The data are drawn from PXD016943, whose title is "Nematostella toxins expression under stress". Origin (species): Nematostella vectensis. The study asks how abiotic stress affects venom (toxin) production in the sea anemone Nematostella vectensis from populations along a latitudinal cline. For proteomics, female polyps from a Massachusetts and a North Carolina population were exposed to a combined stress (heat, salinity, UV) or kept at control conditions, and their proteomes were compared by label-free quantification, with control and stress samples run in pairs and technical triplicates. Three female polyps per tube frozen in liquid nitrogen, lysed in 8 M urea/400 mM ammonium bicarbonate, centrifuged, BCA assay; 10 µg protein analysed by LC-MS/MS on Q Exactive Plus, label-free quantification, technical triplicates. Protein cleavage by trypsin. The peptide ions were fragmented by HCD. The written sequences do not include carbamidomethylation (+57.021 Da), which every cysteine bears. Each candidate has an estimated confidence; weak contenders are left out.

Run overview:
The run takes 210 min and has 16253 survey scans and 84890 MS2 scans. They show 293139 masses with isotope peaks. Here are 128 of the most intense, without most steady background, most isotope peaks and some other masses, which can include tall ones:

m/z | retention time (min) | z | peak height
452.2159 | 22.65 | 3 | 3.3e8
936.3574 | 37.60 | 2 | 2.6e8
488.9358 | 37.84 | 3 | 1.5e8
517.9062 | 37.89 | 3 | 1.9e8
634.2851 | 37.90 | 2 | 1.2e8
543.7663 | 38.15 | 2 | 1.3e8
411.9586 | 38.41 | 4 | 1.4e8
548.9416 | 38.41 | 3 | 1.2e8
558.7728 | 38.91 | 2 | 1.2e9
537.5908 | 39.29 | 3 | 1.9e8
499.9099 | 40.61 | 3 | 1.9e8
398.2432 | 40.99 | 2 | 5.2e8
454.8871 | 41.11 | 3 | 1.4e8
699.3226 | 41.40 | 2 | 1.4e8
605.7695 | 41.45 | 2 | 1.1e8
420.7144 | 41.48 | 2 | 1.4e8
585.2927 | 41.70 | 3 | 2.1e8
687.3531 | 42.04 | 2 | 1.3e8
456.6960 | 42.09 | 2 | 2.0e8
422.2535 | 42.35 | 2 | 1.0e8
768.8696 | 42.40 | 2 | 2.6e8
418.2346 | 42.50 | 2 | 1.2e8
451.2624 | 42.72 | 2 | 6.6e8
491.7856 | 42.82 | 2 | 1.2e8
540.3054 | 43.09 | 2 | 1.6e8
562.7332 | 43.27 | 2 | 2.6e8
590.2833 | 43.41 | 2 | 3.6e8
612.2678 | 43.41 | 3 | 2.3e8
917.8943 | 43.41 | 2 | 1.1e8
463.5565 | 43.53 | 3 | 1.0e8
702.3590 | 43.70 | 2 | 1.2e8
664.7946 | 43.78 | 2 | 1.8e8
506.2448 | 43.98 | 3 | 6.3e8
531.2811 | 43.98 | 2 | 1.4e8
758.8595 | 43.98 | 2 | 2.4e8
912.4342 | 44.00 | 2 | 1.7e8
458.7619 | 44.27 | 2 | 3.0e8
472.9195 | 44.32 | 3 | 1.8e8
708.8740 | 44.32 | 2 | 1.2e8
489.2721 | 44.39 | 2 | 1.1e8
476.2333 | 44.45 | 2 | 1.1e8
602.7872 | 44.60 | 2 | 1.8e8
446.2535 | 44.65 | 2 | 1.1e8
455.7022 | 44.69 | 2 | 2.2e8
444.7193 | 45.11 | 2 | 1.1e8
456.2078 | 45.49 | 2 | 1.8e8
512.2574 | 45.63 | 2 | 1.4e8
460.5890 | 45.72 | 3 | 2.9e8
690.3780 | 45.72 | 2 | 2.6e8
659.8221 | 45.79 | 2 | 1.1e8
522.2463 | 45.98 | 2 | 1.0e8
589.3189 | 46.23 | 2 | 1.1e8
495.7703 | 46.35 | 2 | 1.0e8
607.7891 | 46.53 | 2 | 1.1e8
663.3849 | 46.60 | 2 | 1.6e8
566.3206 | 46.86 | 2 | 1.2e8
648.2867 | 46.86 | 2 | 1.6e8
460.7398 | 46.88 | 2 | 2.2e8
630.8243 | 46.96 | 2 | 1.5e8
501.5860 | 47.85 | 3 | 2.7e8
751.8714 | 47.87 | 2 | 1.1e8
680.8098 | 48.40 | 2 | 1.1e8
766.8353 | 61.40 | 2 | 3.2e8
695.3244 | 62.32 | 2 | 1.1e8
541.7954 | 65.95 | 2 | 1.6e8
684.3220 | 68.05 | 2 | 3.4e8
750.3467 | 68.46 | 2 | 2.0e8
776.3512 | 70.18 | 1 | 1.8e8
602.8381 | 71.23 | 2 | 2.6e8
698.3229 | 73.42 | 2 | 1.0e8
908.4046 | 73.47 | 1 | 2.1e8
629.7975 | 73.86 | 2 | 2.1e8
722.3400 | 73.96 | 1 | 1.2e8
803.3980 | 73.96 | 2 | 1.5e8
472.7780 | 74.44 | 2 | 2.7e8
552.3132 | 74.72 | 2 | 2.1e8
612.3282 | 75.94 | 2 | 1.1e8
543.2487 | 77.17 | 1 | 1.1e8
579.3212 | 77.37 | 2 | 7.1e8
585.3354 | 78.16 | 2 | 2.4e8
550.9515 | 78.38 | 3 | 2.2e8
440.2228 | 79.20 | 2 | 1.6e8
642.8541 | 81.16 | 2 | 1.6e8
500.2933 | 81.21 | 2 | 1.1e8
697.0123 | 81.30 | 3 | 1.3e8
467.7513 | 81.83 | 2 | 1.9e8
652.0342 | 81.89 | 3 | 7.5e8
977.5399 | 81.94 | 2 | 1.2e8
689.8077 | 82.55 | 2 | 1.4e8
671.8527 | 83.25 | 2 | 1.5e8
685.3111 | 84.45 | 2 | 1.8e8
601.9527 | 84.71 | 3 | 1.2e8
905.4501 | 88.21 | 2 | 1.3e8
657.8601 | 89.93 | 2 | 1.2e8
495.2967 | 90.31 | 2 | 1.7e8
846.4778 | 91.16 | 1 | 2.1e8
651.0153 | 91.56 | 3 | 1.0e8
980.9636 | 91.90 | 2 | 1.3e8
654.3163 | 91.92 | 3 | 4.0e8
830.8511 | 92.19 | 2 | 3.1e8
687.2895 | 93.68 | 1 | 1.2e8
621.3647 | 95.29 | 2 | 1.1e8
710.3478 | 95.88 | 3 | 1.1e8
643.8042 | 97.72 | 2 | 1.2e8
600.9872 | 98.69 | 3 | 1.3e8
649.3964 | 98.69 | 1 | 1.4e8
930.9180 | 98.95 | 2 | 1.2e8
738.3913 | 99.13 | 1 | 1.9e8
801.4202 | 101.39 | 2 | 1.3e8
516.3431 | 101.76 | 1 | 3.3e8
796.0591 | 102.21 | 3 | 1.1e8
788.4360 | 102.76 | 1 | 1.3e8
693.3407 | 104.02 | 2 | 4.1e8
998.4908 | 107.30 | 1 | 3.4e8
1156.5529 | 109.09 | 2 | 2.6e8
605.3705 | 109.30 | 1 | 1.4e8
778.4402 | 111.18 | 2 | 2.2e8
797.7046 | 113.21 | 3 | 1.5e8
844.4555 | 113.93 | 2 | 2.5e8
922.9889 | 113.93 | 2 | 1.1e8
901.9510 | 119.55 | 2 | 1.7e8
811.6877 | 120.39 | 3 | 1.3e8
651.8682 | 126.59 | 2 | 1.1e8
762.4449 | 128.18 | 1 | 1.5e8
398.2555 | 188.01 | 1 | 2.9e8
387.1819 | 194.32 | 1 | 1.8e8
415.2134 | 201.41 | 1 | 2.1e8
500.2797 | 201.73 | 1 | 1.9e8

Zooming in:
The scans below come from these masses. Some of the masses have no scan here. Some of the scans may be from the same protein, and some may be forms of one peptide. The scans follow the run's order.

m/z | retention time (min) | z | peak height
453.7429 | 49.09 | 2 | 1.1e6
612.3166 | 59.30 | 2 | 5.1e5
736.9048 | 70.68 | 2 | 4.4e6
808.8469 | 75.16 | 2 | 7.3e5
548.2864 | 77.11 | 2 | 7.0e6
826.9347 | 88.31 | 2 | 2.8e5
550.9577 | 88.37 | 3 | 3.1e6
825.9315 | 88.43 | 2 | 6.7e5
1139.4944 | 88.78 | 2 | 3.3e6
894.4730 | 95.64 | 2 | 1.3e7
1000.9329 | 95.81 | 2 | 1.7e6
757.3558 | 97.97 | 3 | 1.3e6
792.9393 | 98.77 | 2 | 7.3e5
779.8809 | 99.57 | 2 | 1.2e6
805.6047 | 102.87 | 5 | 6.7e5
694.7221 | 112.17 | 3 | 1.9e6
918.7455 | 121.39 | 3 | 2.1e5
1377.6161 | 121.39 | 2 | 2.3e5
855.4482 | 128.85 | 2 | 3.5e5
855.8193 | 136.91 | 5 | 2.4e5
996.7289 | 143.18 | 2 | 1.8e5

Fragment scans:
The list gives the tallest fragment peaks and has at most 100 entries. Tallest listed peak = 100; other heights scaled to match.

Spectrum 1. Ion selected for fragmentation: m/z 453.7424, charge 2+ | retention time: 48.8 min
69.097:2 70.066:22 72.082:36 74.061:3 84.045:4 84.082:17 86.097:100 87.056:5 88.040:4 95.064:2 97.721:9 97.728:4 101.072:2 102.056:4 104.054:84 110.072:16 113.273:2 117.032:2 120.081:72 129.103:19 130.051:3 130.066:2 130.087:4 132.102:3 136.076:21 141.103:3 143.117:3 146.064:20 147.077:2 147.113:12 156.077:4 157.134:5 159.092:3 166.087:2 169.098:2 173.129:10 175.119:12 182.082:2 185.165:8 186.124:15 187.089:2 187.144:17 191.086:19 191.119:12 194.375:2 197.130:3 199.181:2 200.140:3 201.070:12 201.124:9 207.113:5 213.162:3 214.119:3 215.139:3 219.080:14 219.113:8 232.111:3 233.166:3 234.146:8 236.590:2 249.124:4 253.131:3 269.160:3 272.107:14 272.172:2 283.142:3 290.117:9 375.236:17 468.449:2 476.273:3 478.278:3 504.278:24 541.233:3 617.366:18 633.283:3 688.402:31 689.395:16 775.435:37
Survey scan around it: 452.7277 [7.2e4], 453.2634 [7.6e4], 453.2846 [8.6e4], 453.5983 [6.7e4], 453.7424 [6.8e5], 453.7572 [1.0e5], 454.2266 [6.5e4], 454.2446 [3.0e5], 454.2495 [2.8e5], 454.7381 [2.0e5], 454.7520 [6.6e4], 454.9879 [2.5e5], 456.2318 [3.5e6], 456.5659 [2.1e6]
Marked peaks:
175.119: y1 +R
375.236: y3 +SI
504.278: y4 +E
617.366: y5 +L
688.402: y6 +A
775.435: y7 +S
219.080: b2 +MS
290.117: b3 +A
201.070: b2-H2O
272.107: b3-H2O
191.086: a2
173.129: int SI-CO
201.124: int SI
84.045: immonium E-H2O
86.097: immonium L/I
102.056: immonium E
104.054: immonium M
Leading candidate: MSALESIR
Estimated confidence: confident, 99%
From: P-type domain-containing protein (NEMVEDRAFT_v1g165897, A7S392)

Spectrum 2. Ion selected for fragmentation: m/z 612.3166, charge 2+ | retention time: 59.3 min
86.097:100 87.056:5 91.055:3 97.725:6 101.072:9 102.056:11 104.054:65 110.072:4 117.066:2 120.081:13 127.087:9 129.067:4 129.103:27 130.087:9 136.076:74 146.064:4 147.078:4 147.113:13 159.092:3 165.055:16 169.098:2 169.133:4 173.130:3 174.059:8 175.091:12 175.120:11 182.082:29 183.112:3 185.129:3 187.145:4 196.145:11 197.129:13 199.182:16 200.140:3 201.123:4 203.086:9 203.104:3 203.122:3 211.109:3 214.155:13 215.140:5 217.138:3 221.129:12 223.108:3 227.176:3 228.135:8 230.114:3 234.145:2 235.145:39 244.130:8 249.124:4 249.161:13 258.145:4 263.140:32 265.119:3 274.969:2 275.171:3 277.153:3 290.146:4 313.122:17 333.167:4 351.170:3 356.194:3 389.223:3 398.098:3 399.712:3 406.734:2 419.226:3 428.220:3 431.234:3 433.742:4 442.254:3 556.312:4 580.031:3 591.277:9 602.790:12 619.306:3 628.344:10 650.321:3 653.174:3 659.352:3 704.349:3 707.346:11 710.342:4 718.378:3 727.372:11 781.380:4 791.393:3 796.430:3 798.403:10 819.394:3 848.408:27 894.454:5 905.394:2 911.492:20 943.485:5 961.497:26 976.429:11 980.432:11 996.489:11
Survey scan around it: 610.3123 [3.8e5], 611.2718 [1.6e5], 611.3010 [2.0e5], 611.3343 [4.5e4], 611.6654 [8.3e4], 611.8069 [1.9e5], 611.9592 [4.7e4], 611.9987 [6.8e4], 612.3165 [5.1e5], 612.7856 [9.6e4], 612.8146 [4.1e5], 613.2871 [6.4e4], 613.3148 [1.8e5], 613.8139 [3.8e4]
Marked peaks:
147.113: y1 +K
234.145: y2 +S
419.226: y4 +NA
591.277: y6 +GD
791.393: y8 +SL
848.408: y9 +G
961.497: y10 +I
263.140: b2 +VY
129.103: y1-H2O
130.087: y1-NH3
943.485: y10-H2O
235.145: a2
258.145: int IGS
86.097: immonium L/I
87.056: immonium N
136.076: immonium Y
Leading candidate: VYIGSLGDNASK
Estimated confidence: fairly confident, 90%
From: RRM domain-containing protein (NEMVEDRAFT_v1g137713, A7SYA7)

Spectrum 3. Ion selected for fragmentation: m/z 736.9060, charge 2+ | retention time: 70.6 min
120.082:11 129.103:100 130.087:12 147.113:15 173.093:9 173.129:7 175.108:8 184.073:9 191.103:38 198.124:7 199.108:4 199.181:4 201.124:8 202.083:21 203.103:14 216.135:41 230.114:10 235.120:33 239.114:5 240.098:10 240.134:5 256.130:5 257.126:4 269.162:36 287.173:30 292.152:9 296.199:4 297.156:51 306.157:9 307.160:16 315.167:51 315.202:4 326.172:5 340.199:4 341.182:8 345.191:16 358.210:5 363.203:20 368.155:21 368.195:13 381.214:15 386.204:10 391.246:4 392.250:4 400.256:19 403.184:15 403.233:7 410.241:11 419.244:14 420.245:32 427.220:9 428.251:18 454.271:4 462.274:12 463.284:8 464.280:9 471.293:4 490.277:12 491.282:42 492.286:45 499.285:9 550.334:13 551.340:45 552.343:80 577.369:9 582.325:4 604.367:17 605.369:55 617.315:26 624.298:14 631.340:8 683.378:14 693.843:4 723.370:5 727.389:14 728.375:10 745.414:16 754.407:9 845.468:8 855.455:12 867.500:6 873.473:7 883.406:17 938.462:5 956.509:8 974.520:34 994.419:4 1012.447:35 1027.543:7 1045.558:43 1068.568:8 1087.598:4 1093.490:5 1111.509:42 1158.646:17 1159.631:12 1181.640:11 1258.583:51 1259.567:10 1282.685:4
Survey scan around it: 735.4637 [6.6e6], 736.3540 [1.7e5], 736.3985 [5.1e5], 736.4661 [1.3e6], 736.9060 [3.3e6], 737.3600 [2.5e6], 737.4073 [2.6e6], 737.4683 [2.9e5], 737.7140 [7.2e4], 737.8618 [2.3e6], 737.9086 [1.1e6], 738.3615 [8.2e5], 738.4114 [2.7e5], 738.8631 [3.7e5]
Marked peaks:
191.103: y2 +TA
292.152: y3 +T
617.315: y6 +PDI
745.414: y7 +K
873.473: y8 +Q
974.520: y9 +T
1045.558: y10 +A
1158.646: y11 +I
202.083: b3 +GGS
315.167: b4 +I
428.251: b5 +I
499.285: b6 +A
1068.568: b11
1181.640: b12 +I
1282.685: b13 +T
173.093: y2-H2O
727.389: y7-H2O
855.455: y8-H2O
956.509: y9-H2O
1027.543: y10-H2O
184.073: b3-H2O
297.156: b4-H2O
410.241: b5-H2O
582.325: b7-H2O
683.378: b14-H2O++
287.173: a4
400.256: a5
471.293: a6
326.172: int PDI
340.199: int TQK-H2O
341.182: int KPD
358.210: int TQK
427.220: int PDIT
Leading candidate: GGSIIATQKPDITTA
Estimated confidence: confident, 99%
From: P-type domain-containing protein (NEMVEDRAFT_v1g165897, A7S392)

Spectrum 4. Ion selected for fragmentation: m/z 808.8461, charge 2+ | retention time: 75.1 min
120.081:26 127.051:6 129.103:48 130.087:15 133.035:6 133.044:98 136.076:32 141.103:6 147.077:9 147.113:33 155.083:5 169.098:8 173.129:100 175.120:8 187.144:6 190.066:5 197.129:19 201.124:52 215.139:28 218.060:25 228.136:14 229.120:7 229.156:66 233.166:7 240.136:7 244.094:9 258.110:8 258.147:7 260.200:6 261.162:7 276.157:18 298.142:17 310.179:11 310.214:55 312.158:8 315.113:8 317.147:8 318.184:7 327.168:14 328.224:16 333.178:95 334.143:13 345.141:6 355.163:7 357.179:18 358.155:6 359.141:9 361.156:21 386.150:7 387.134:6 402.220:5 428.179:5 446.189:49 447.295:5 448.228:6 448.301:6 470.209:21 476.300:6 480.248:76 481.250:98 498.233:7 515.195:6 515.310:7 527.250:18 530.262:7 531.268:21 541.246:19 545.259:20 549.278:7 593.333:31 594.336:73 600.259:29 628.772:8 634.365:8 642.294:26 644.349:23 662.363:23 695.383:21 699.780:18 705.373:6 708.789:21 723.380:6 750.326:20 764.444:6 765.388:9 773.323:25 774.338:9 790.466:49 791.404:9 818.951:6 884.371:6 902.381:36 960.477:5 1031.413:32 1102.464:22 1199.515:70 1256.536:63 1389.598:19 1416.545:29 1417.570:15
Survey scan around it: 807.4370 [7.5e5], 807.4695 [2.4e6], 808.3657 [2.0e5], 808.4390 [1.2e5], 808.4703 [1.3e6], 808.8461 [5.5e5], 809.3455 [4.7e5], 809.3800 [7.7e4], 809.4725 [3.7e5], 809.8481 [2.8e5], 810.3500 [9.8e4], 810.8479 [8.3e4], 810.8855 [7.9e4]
Marked peaks:
147.113: y1 +K
310.179: y2 +Y
470.209: y3 +C
541.246: y4 +A
642.294: y5 +T
902.381: y7 +EM
1031.413: y8 +E
1102.464: y9 +A
1199.515: y10 +P
600.259: y10++
1256.536: y11 +G
628.772: y11++
708.789: y12++ +C
201.124: b2 +SI
361.156: b3 +C
129.103: y1-H2O
130.087: y1-NH3
884.371: y7-H2O
699.780: y12-H2O++
173.129: a2
298.142: int PAE
315.113: int CGP
355.163: int GPAE
386.150: int CGPA
133.044: immonium C(cam)
136.076: immonium Y
Leading candidate: SICGPAEEMTACYK
Estimated confidence: confident, 99%
From: Amino acid transporter transmembrane domain-containing protein (NEMVEDRAFT_v1g196312, A7RF76)

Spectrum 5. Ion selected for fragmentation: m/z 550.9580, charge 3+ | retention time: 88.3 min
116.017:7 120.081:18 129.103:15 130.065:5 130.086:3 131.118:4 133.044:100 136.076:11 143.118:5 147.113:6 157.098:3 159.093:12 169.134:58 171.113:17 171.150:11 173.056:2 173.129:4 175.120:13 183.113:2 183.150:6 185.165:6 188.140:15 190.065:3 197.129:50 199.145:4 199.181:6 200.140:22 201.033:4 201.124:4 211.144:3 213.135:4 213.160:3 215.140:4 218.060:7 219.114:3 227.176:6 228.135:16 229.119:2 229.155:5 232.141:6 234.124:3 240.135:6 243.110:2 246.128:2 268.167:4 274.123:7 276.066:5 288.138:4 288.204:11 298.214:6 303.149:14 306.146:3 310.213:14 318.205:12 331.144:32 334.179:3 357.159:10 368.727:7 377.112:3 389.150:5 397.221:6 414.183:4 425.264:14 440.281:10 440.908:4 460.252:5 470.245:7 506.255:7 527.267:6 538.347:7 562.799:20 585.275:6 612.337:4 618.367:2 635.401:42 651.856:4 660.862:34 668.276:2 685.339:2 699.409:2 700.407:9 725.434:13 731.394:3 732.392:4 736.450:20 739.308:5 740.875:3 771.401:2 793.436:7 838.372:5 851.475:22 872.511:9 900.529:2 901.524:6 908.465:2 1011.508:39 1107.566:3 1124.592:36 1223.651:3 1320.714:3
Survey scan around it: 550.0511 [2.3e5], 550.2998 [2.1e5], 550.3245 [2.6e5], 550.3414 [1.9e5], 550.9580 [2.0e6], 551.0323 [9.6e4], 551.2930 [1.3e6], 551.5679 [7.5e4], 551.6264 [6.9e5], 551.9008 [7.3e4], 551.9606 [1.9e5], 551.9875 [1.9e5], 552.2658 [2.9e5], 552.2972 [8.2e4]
Marked peaks:
175.120: y1 +R
288.204: y2 +I
425.264: y3 +H
213.135: y3++
538.347: y4 +L
635.401: y5 +P
318.205: y5++
736.450: y6 +T
368.727: y6++
851.475: y7 +D
1011.508: y8 +C
506.255: y8++
1124.592: y9 +L
562.799: y9++
1223.651: y10 +V
612.337: y10++
1320.714: y11 +P
660.862: y11++
440.908: y11+++
740.875: y12++ +C
171.113: b2 +LG
331.144: b3 +C
527.267: b5 +PV
1107.566: y9-NH3
651.856: y11-H2O++
143.118: a2
303.149: a3
310.213: int PVL
357.159: int CPV
377.112: int CDT
389.150: int LCD
414.183: int GCPV
470.245: int CPVL
585.275: int PVLCD
133.044: immonium C(cam)
Leading candidate: LGCPVLCDTPLHIR
Estimated confidence: confident, 99%
From: P-type domain-containing protein (NEMVEDRAFT_v1g165897, A7S392)

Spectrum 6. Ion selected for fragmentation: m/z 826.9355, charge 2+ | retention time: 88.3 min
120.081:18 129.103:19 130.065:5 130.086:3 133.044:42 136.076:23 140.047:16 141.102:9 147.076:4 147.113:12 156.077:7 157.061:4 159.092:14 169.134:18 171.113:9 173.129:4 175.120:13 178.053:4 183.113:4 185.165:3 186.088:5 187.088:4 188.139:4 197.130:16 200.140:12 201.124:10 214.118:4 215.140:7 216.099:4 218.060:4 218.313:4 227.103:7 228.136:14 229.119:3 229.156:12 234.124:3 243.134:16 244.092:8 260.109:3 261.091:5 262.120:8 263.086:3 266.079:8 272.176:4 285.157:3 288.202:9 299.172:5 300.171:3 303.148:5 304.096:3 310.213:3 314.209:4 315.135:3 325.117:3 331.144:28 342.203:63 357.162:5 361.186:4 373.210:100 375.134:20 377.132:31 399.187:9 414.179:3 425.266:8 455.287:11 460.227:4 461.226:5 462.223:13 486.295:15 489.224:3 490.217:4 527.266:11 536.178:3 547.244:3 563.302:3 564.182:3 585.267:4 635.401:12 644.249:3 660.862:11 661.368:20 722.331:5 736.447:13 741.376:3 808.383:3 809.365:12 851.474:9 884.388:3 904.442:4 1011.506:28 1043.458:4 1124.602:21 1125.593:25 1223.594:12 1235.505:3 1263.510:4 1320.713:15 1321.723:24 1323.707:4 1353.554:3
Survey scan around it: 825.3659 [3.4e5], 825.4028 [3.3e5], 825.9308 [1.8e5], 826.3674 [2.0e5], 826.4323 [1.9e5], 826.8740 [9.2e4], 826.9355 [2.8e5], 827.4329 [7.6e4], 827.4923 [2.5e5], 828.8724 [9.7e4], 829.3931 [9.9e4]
Marked peaks:
175.120: y1 +R
288.202: y2 +I
425.266: y3 +H
635.401: y5 +PL
736.447: y6 +T
851.474: y7 +D
1011.506: y8 +C
1124.602: y9 +L
1320.713: y11 +PV
660.862: y11++
171.113: b2 +LG
331.144: b3 +C
527.266: b5 +PV
303.148: a3
133.044: immonium C(cam)
661.368: y11++ iso1
1321.723: y11 iso1
Leading candidate: LGCPVLCDTPLHIR isolated at M+2
Estimated confidence: confident, 99%
From: P-type domain-containing protein (NEMVEDRAFT_v1g165897, A7S392)

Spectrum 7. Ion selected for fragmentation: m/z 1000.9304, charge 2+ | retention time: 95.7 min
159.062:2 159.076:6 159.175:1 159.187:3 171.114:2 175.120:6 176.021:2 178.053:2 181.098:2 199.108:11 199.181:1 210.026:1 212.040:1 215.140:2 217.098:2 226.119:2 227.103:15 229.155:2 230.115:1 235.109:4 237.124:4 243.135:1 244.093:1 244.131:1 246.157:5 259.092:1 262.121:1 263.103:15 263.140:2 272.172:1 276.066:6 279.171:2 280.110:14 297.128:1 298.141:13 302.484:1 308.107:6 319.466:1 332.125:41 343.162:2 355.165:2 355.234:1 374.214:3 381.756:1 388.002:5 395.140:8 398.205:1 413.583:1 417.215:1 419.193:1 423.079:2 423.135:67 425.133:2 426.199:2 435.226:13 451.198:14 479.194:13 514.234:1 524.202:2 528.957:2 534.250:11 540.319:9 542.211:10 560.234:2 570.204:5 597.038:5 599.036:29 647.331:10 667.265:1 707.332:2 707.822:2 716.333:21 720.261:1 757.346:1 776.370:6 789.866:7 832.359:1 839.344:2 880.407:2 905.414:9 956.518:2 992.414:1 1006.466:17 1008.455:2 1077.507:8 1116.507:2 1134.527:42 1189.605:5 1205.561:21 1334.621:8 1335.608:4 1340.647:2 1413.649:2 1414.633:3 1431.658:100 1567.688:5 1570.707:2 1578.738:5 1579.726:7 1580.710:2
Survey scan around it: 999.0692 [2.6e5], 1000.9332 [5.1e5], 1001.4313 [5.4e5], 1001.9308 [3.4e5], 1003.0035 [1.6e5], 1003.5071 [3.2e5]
Marked peaks:
175.120: y1 +R
246.157: y2 +A
374.214: y3 +Q
534.250: y4 +C
647.331: y5 +L
776.370: y6 +E
905.414: y7 +E
1006.466: y8 +T
1077.507: y9 +A
1134.527: y10 +G
1205.561: y11 +A
1431.658: y13 +PE
716.333: y13++
1578.738: y14 +F
789.866: y14++
263.103: b2 +FD
423.135: b3 +C
570.204: b4 +F
1116.507: y10-H2O
1413.649: y13-H2O
1414.633: y13-NH3
707.332: y13-H2O++
707.822: y13-NH3++
235.109: a2
395.140: a3
542.211: a4
992.414: p-NH3++
199.108: int PE-CO
215.140: int EL-CO
227.103: int PE
230.115: int GAT
243.135: int EL
259.092: int EE
276.066: int DC
280.110: int CF-CO
298.141: int PEA
308.107: int CF
355.165: int PEAG
426.199: int PEAGA
Leading candidate: FDCFPEAGATEELCQAR
Estimated confidence: confident, 99%
From: P-type domain-containing protein (NEMVEDRAFT_v1g165897, A7S392)

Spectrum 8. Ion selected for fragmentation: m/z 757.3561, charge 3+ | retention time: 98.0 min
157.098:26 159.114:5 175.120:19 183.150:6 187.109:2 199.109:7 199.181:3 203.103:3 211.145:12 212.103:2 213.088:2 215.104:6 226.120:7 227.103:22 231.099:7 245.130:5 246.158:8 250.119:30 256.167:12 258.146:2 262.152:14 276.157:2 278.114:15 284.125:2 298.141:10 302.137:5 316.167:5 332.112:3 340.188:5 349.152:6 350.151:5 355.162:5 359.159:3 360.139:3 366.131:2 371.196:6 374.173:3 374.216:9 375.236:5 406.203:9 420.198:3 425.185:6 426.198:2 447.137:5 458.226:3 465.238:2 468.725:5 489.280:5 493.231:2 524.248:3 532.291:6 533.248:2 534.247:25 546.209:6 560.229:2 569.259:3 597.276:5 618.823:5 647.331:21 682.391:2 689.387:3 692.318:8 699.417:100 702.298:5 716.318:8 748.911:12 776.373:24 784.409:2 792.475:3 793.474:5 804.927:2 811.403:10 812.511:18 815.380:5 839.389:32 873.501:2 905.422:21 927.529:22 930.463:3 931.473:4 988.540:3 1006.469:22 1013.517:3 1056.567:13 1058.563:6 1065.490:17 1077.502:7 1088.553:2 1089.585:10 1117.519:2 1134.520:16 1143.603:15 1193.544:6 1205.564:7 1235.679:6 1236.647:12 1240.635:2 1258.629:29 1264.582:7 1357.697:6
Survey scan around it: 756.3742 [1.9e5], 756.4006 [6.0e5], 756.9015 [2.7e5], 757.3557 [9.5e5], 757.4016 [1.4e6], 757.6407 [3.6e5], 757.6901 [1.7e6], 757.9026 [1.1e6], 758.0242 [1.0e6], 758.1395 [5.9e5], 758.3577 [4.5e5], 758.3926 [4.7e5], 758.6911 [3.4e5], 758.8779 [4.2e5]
Relative to scan 7, the neutral mass is about 269.20 Da heavier. Recurring here: scan 7's y4, y5, y6, y7, y8, y9, y10 and y11. Moved by the same mass: scan 7's b2 to 532.291 (b4 here), b4 to 839.389 (b6 here).
Marked peaks:
175.120: y1 +R
246.158: y2 +A
374.216: y3 +Q
534.247: y4 +C
647.331: y5 +L
776.373: y6 +E
905.422: y7 +E
1006.469: y8 +T
1077.502: y9 +A
1134.520: y10 +G
1205.564: y11 +A
532.291: b4
692.318: b5 +C
839.389: b6 +F
420.198: b6++
468.725: b7++ +P
1065.490: b8 +E
533.248: b8++
1193.544: b10 +AG
597.276: b10++
1264.582: b11 +A
284.125: int ATE-H2O
298.141: int PEA
302.137: int ATE
355.162: int PEAG
359.159: int GATE
360.139: int TEE
374.173: int FPE
426.198: int PEAGA
Leading candidate: LRFDCFPEAGATEELCQAR
Estimated confidence: confident, 99%
From: P-type domain-containing protein (NEMVEDRAFT_v1g165897, A7S392)

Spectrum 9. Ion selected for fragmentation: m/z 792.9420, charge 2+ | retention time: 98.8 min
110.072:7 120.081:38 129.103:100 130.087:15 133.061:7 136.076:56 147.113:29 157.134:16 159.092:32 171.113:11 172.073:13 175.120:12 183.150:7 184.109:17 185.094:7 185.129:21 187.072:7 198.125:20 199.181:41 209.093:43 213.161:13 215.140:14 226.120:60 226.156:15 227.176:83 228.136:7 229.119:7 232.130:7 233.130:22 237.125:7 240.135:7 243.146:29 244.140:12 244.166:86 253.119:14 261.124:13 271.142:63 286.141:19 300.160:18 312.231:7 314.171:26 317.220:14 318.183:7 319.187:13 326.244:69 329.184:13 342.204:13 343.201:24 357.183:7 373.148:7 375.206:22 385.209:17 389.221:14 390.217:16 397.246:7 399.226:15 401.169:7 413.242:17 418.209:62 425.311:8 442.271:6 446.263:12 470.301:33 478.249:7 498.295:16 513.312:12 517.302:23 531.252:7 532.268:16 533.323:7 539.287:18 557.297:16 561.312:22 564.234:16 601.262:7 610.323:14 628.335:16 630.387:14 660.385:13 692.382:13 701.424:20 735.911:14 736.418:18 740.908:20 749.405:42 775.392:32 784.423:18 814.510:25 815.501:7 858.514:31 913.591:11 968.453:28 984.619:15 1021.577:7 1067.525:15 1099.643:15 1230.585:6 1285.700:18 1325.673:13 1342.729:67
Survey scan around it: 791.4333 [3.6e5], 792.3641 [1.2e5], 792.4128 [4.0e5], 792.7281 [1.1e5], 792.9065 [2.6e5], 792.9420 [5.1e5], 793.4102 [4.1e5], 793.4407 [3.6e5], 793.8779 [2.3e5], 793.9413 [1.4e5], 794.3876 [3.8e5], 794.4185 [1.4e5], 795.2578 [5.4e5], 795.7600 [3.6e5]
Marked peaks:
147.113: y1 +K
317.220: y3 +GL
446.263: y4 +E
517.302: y5 +A
630.387: y6 +L
701.424: y7 +A
814.510: y8 +L
913.591: y9 +V
984.619: y10 +A
1099.643: y11 +D
1285.700: y13 +GE
1342.729: y14 +G
735.911: y15++ +K
243.146: b2 +NK
601.262: b6
478.249: b10++
1325.673: b14
129.103: y1-H2O
130.087: y1-NH3
226.120: b2-NH3
561.312: b12-H2O++
784.423: p-NH3++
286.141: int DAV
300.160: int EGL
314.171: int LAE
385.209: int ALAE
399.226: int DAVL
736.418: y15++ iso1
Leading candidate: NKGGEDAVLALAEGLK
Estimated confidence: confident, 99%
From: Deoxyhypusine hydroxylase (NEMVEDRAFT_v1g167688, A7S8F4)

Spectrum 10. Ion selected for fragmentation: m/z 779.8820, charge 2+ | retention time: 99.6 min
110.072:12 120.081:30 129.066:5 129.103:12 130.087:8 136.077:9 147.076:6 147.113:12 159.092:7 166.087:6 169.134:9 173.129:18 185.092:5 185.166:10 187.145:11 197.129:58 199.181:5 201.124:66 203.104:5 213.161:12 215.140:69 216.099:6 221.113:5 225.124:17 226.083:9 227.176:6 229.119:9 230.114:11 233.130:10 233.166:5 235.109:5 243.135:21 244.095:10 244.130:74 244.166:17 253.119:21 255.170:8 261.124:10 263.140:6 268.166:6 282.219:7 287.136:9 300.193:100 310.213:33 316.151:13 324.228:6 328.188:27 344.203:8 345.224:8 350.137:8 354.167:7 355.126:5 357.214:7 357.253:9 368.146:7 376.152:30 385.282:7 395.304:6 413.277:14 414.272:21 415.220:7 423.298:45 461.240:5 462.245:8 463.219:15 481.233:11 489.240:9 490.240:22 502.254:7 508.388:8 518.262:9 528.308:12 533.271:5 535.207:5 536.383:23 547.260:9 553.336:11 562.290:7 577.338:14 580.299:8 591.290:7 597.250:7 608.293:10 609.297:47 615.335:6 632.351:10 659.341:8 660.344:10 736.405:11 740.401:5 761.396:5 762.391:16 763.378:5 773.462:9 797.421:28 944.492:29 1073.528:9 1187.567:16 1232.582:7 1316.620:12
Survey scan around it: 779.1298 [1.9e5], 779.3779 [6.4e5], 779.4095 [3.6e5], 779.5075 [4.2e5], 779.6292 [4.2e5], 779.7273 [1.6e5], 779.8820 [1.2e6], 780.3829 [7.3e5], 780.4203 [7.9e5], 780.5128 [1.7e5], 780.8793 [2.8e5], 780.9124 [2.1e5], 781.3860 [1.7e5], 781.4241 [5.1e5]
Marked peaks:
147.113: y1 +K
357.253: y3 +PL
414.272: y4 +G
577.338: y5 +Y
740.401: y6 +Y
797.421: y7 +G
944.492: y8 +F
1073.528: y9 +E
1187.567: y10 +N
1316.620: y11 +E
243.135: b2 +EI
129.103: y1-H2O
130.087: y1-NH3
225.124: b2-H2O
354.167: b3-H2O
597.250: b5-H2O
215.140: a2
268.166: int GPL
120.081: immonium F
136.077: immonium Y
Leading candidate: EIENEFGYYGPLK
Estimated confidence: confident, 99%
From: RRM domain-containing protein (NEMVEDRAFT_v1g137713, A7SYA7)

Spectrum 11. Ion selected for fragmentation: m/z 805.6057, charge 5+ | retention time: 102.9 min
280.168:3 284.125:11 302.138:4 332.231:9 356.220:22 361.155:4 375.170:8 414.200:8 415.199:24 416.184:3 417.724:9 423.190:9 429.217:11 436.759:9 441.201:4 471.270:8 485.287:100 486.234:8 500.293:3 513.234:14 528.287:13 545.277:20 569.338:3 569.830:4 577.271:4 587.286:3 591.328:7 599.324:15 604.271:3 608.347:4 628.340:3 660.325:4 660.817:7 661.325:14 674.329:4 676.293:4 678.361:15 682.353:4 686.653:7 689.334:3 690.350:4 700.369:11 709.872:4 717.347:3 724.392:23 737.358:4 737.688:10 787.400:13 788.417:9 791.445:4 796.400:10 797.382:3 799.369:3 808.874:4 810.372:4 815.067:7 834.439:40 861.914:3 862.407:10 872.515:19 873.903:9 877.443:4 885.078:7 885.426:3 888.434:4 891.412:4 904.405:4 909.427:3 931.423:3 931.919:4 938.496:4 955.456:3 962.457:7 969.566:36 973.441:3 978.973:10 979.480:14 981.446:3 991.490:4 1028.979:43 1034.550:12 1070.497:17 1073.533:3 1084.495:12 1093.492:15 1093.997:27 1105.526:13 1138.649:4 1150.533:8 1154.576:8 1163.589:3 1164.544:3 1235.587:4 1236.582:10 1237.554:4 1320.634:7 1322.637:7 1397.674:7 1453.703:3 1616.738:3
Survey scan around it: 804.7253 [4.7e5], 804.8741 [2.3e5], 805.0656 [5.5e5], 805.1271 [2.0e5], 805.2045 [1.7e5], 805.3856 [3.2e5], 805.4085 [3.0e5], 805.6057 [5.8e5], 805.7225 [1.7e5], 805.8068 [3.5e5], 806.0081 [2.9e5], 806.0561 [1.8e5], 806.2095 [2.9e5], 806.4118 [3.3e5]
Marked peaks:
872.515: y8
436.759: y8++
969.566: y9 +P
485.287: y9++
569.338: y11++ +PA
429.217: b3 +IEW
1105.526: b18++
737.358: b18+++
1235.587: b20++ +PY
962.457: b24+++
284.125: int DPA
302.138: int SVD
375.170: int NPY
676.293: int PYNSVD
737.688: b18+++ iso1
Leading candidate: IEWLQTQKDDEKDHLSENPYNSVDPAPPSIITDVK isolated at M+2
Estimated confidence: tentative, 55%
Other contenders: IEWLQTQKDDEKDHLSENPYN[Deamidated]SVDPAPPSIITDVK isolated at M+1 (doubtful, 5%)
The 1 Da shift has two readings: isotope or deamidation.
From: Deoxyhypusine hydroxylase (NEMVEDRAFT_v1g167688, A7S8F4), if the peptide is right

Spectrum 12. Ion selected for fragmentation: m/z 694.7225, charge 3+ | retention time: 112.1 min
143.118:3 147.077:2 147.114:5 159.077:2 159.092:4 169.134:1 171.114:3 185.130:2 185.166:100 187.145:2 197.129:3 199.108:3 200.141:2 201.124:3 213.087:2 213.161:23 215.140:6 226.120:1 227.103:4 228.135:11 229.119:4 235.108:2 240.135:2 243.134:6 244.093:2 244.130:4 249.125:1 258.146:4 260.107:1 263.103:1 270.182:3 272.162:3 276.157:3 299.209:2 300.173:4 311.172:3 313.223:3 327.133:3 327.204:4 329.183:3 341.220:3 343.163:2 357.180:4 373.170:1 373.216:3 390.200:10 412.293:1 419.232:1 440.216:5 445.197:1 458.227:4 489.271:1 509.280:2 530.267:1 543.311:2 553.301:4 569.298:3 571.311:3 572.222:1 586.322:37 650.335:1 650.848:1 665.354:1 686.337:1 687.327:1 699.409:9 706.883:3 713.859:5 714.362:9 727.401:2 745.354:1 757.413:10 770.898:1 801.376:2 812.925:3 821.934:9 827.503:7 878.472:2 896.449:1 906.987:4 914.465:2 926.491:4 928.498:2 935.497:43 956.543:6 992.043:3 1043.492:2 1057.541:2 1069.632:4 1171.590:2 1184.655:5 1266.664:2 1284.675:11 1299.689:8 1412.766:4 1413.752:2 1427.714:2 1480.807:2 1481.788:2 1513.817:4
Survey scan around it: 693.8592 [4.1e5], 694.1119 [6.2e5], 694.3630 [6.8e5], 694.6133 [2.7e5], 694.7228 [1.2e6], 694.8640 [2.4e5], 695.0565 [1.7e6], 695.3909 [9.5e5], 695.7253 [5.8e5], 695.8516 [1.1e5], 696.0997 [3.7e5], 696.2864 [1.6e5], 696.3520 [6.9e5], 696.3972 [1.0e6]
Marked peaks:
147.114: y1 +K
276.157: y2 +E
390.200: y3 +N
489.271: y4 +V
586.322: y5 +P
699.409: y6 +L
827.503: y7 +K
956.543: y8 +E
1069.632: y9 +L
1184.655: y10 +D
1299.689: y11 +D
1412.766: y12 +L
706.883: y12++
1513.817: y13 +T
757.413: y13++
821.934: y14++ +E
878.472: y15++ +L
906.987: y16++ +G
935.497: y17++ +G
992.043: y18++ +I
213.161: b2 +VI
270.182: b3 +G
327.204: b4 +G
258.146: y2-H2O
373.170: y3-NH3
569.298: y5-NH3
812.925: y14-H2O++
926.491: y17-H2O++
185.166: a2
299.209: a4
143.118: int IG-CO
169.134: int PV-CO
171.114: int IG
187.145: int TL-CO
197.129: int PV
201.124: int LD-CO
215.140: int TL
228.135: int IGG
229.119: int LD
243.134: int LE
244.093: int NE
311.172: int PVN
341.220: int IGGL
343.163: int VNE
357.180: int GGLE
440.216: int PVNE
445.197: int TLDD
Leading candidate: VIGGLETLDDLEKLPVNEK
Estimated confidence: confident, 99%
From: Peptidyl-prolyl cis-trans isomerase (NEMVEDRAFT_v1g232984, A7SBP4)

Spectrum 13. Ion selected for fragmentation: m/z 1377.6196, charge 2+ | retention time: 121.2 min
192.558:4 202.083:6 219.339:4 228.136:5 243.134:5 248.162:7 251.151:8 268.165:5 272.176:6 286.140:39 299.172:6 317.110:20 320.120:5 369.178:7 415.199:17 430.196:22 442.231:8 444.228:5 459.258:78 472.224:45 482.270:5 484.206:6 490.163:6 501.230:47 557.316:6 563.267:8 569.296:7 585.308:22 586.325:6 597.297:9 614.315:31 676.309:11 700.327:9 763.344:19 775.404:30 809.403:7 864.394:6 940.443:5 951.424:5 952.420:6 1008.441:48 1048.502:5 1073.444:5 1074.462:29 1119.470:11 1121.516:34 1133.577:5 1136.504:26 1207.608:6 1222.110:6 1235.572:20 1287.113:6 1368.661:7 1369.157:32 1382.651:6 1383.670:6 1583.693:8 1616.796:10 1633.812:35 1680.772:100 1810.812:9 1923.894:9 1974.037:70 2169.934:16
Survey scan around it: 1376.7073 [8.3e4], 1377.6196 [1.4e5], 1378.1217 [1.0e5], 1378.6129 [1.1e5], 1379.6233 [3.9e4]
Marked peaks:
248.162: y2 +TK
459.258: y4 +PN
676.309: y6 +GC
763.344: y7 +S
864.394: y8 +T
951.424: y9 +S
1008.441: y10 +G
1136.504: y11 +Q
1235.572: y12 +V
1382.651: y13 +F
1680.772: y16 +PSN
2169.934: y20
286.140: b3 +DGL
472.224: b4 +W
585.308: b5 +I
700.327: b6 +D
1074.462: b9 +MNE
442.231: y4-NH3
1119.470: y11-NH3
444.228: a4
202.083: int SN
228.136: int VQ
415.199: int WID
490.163: int DMNE
Leading candidate: DGLWIDMNEPSNFVQGSTSGCPNTK
Estimated confidence: confident, 99%
From: P-type domain-containing protein (NEMVEDRAFT_v1g165897, A7S392)

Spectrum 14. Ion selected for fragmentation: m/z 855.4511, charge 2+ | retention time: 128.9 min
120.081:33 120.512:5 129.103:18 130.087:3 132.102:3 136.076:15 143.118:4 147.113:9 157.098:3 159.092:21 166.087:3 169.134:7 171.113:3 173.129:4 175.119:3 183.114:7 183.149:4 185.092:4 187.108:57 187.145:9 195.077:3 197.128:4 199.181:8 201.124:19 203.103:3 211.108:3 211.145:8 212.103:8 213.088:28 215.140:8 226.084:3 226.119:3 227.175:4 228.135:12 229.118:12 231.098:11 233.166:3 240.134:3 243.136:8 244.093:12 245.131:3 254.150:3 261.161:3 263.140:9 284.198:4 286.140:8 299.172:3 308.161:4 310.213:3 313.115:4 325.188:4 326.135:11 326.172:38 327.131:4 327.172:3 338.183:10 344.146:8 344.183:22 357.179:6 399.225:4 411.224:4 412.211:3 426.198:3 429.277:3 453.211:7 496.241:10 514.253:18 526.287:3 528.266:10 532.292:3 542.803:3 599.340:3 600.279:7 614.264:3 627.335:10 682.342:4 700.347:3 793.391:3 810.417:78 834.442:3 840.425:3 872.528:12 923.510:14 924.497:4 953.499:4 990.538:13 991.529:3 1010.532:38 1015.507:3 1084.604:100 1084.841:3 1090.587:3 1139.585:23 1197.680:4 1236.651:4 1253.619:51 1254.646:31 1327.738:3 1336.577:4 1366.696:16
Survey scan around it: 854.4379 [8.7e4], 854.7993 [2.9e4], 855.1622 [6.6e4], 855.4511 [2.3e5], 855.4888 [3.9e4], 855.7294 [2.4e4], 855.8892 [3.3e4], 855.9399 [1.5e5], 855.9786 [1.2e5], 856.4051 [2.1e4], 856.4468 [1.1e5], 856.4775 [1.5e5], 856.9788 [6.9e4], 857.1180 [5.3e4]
Marked peaks:
338.183: y2 +RY
453.211: y3 +D
600.279: y4 +F
810.417: y6 +PL
923.510: y7 +L
1010.532: y8 +S
1139.585: y9 +E
1253.619: y10 +N
1366.696: y11 +L
231.098: b2 +ET
344.183: b3 +L
700.347: b6 +LNE
793.391: y6-NH3
213.088: b2-H2O
326.172: b3-H2O
682.342: b6-H2O
203.103: a2
357.179: int LNE
532.292: int LFDR
120.081: immonium F
136.076: immonium Y
Leading candidate: ETLLNESLPLFDRY
Estimated confidence: confident, 99%
From: Deoxyhypusine hydroxylase (NEMVEDRAFT_v1g167688, A7S8F4)

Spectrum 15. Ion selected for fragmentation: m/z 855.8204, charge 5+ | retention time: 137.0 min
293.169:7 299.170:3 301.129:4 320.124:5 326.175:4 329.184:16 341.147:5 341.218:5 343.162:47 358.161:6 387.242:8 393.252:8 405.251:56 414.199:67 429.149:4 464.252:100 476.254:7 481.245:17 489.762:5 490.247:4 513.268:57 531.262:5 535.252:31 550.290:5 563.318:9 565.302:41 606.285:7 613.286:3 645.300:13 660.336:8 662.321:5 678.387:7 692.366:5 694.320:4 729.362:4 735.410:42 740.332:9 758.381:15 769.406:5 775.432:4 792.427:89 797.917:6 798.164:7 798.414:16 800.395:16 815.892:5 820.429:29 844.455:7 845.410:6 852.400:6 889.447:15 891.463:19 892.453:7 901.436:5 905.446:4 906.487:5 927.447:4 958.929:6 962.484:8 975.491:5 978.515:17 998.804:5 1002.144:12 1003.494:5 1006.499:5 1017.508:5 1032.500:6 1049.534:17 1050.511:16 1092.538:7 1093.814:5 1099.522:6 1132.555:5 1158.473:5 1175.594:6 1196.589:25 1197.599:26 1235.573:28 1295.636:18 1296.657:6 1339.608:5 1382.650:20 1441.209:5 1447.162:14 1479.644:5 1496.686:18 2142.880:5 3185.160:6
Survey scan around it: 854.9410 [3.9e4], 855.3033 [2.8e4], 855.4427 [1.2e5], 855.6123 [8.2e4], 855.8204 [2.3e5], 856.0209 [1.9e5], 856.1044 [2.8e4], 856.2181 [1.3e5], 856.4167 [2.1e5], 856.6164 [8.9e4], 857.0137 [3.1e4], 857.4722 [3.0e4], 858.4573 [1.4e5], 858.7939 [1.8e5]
Marked peaks:
393.252: y3 +FVK
565.302: y5 +GD
678.387: y6 +L
735.410: y7 +G
792.427: y8 +G
978.515: y9 +W
489.762: y9++
1092.538: y10 +N
405.251: b3 +YKI
844.455: b7
927.447: b22+++
998.804: b24+++ +VD
1099.522: b27+++ +STN
481.245: y9-NH3++
1175.594: y11-H2O
387.242: b3-H2O
1017.508: b16-H2O++
301.129: int WGG
320.124: int GDF
341.147: int PQD
343.162: int QDV
358.161: int DIE
Leading candidate: YKIPQDVQWNDIEYMKDHLDFTVDSTNWGGLGDFVK isolated at M+1
Estimated confidence: tentative, 50%
Other contenders: YKIPQDVQWN[Deamidated]DIEYMKDHLDFTVDSTNWGGLGDFVK (doubtful, 35%); YKIPQDVQ[Deamidated]WNDIEYMKDHLDFTVDSTNWGGLGDFVK (doubtful, 5%)
The 1 Da shift has two readings: isotope or deamidation.
From: P-type domain-containing protein (NEMVEDRAFT_v1g165897, A7S392)

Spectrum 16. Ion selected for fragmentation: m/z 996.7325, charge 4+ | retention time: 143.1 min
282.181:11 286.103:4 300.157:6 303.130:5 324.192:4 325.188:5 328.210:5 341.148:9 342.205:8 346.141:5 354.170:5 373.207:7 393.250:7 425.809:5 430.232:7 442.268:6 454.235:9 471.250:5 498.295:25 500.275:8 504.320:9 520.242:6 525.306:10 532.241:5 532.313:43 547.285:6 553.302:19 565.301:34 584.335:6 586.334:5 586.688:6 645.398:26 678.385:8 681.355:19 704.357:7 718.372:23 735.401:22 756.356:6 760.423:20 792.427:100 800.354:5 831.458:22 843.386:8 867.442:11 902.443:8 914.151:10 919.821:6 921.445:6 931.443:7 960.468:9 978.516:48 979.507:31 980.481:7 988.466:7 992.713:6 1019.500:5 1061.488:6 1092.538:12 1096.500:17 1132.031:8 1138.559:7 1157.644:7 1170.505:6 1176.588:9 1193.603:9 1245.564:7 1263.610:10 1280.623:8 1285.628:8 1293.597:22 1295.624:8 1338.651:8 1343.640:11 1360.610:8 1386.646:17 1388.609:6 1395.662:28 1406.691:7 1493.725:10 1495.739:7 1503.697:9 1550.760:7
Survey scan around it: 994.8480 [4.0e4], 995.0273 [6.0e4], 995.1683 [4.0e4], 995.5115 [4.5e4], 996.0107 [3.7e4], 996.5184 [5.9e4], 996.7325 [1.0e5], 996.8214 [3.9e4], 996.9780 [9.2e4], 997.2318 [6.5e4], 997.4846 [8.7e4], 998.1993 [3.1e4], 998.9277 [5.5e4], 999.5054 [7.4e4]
Marked peaks:
393.250: y3 +FVK
565.301: y5 +GD
678.385: y6 +L
735.401: y7 +G
792.427: y8 +G
978.516: y9 +W
1092.538: y10 +N
1193.603: y11 +T
1280.623: y12 +S
1395.662: y13 +D
454.235: b4
553.302: b5 +V
681.355: b6 +Q
867.442: b7 +W
1096.500: b9 +ND
1338.651: b11 +IE
547.285: y5-H2O
718.372: y7-NH3
1176.588: y11-NH3
1263.610: y12-NH3
1285.628: b21-H2O++
1386.646: b23-H2O++
525.306: a5
303.130: int STN
341.148: int PQD
Leading candidate: IPQDVQWNDIEYMKDHLDFTVDSTNWGGLGDFVK isolated at M+1
Estimated confidence: fairly confident, 90%
From: P-type domain-containing protein (NEMVEDRAFT_v1g165897, A7S392)

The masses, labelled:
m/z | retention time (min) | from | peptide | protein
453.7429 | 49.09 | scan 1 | MSALESIR | P-type domain-containing protein (A7S392)
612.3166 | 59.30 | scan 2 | VYIGSLGDNASK | RRM domain-containing protein (A7SYA7)
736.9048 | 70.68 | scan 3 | GGSIIATQKPDITTA | P-type domain-containing protein (A7S392)
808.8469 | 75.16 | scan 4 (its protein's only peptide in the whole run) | SICGPAEEMTACYK | Amino acid transporter transmembrane domain-containing protein (A7RF76) (rests on one peptide)
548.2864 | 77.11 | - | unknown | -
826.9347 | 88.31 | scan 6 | LGCPVLCDTPLHIR isolated at M+2 | P-type domain-containing protein (A7S392)
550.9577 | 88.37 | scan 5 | LGCPVLCDTPLHIR | P-type domain-containing protein (A7S392)
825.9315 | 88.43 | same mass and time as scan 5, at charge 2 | LGCPVLCDTPLHIR | P-type domain-containing protein (A7S392)
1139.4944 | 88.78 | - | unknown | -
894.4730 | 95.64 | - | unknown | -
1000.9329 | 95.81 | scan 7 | FDCFPEAGATEELCQAR | P-type domain-containing protein (A7S392)
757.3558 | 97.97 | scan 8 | LRFDCFPEAGATEELCQAR | P-type domain-containing protein (A7S392)
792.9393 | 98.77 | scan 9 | NKGGEDAVLALAEGLK | Deoxyhypusine hydroxylase (A7S8F4)
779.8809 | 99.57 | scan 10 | EIENEFGYYGPLK | RRM domain-containing protein (A7SYA7)
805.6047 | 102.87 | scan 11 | IEWLQTQKDDEKDHLSENPYNSVDPAPPSIITDVK isolated at M+2 (uncertain) | Deoxyhypusine hydroxylase (A7S8F4), if the peptide is right
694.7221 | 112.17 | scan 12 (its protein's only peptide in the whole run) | VIGGLETLDDLEKLPVNEK | Peptidyl-prolyl cis-trans isomerase (A7SBP4) (rests on one peptide)
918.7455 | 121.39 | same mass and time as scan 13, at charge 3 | DGLWIDMNEPSNFVQGSTSGCPNTK | P-type domain-containing protein (A7S392)
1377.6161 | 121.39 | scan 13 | DGLWIDMNEPSNFVQGSTSGCPNTK | P-type domain-containing protein (A7S392)
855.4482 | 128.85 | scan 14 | ETLLNESLPLFDRY | Deoxyhypusine hydroxylase (A7S8F4)
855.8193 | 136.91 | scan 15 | YKIPQDVQWNDIEYMKDHLDFTVDSTNWGGLGDFVK isolated at M+1 (uncertain) | P-type domain-containing protein (A7S392)
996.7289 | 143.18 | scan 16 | IPQDVQWNDIEYMKDHLDFTVDSTNWGGLGDFVK isolated at M+1 | P-type domain-containing protein (A7S392)

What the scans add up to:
- Scans 1, 3, 5, 6, 7, 8, 13, 15 and 16: 8 peptides of P-type domain-containing protein (NEMVEDRAFT_v1g165897, A7S392). These scans cover residues 5-23, 320-355, 440-464, 511-518 and 730-758 of its 796 residues.
- Scans 2 and 10: 2 peptides of RRM domain-containing protein (NEMVEDRAFT_v1g137713, A7SYA7). These scans cover residues 4-15 and 17-29 of its 82 residues.
- Scans 9 and 14: 2 peptides of Deoxyhypusine hydroxylase (NEMVEDRAFT_v1g167688, A7S8F4). These scans cover residues 146-159 and 167-182 of its 285 residues. Scan 11 may belong here too.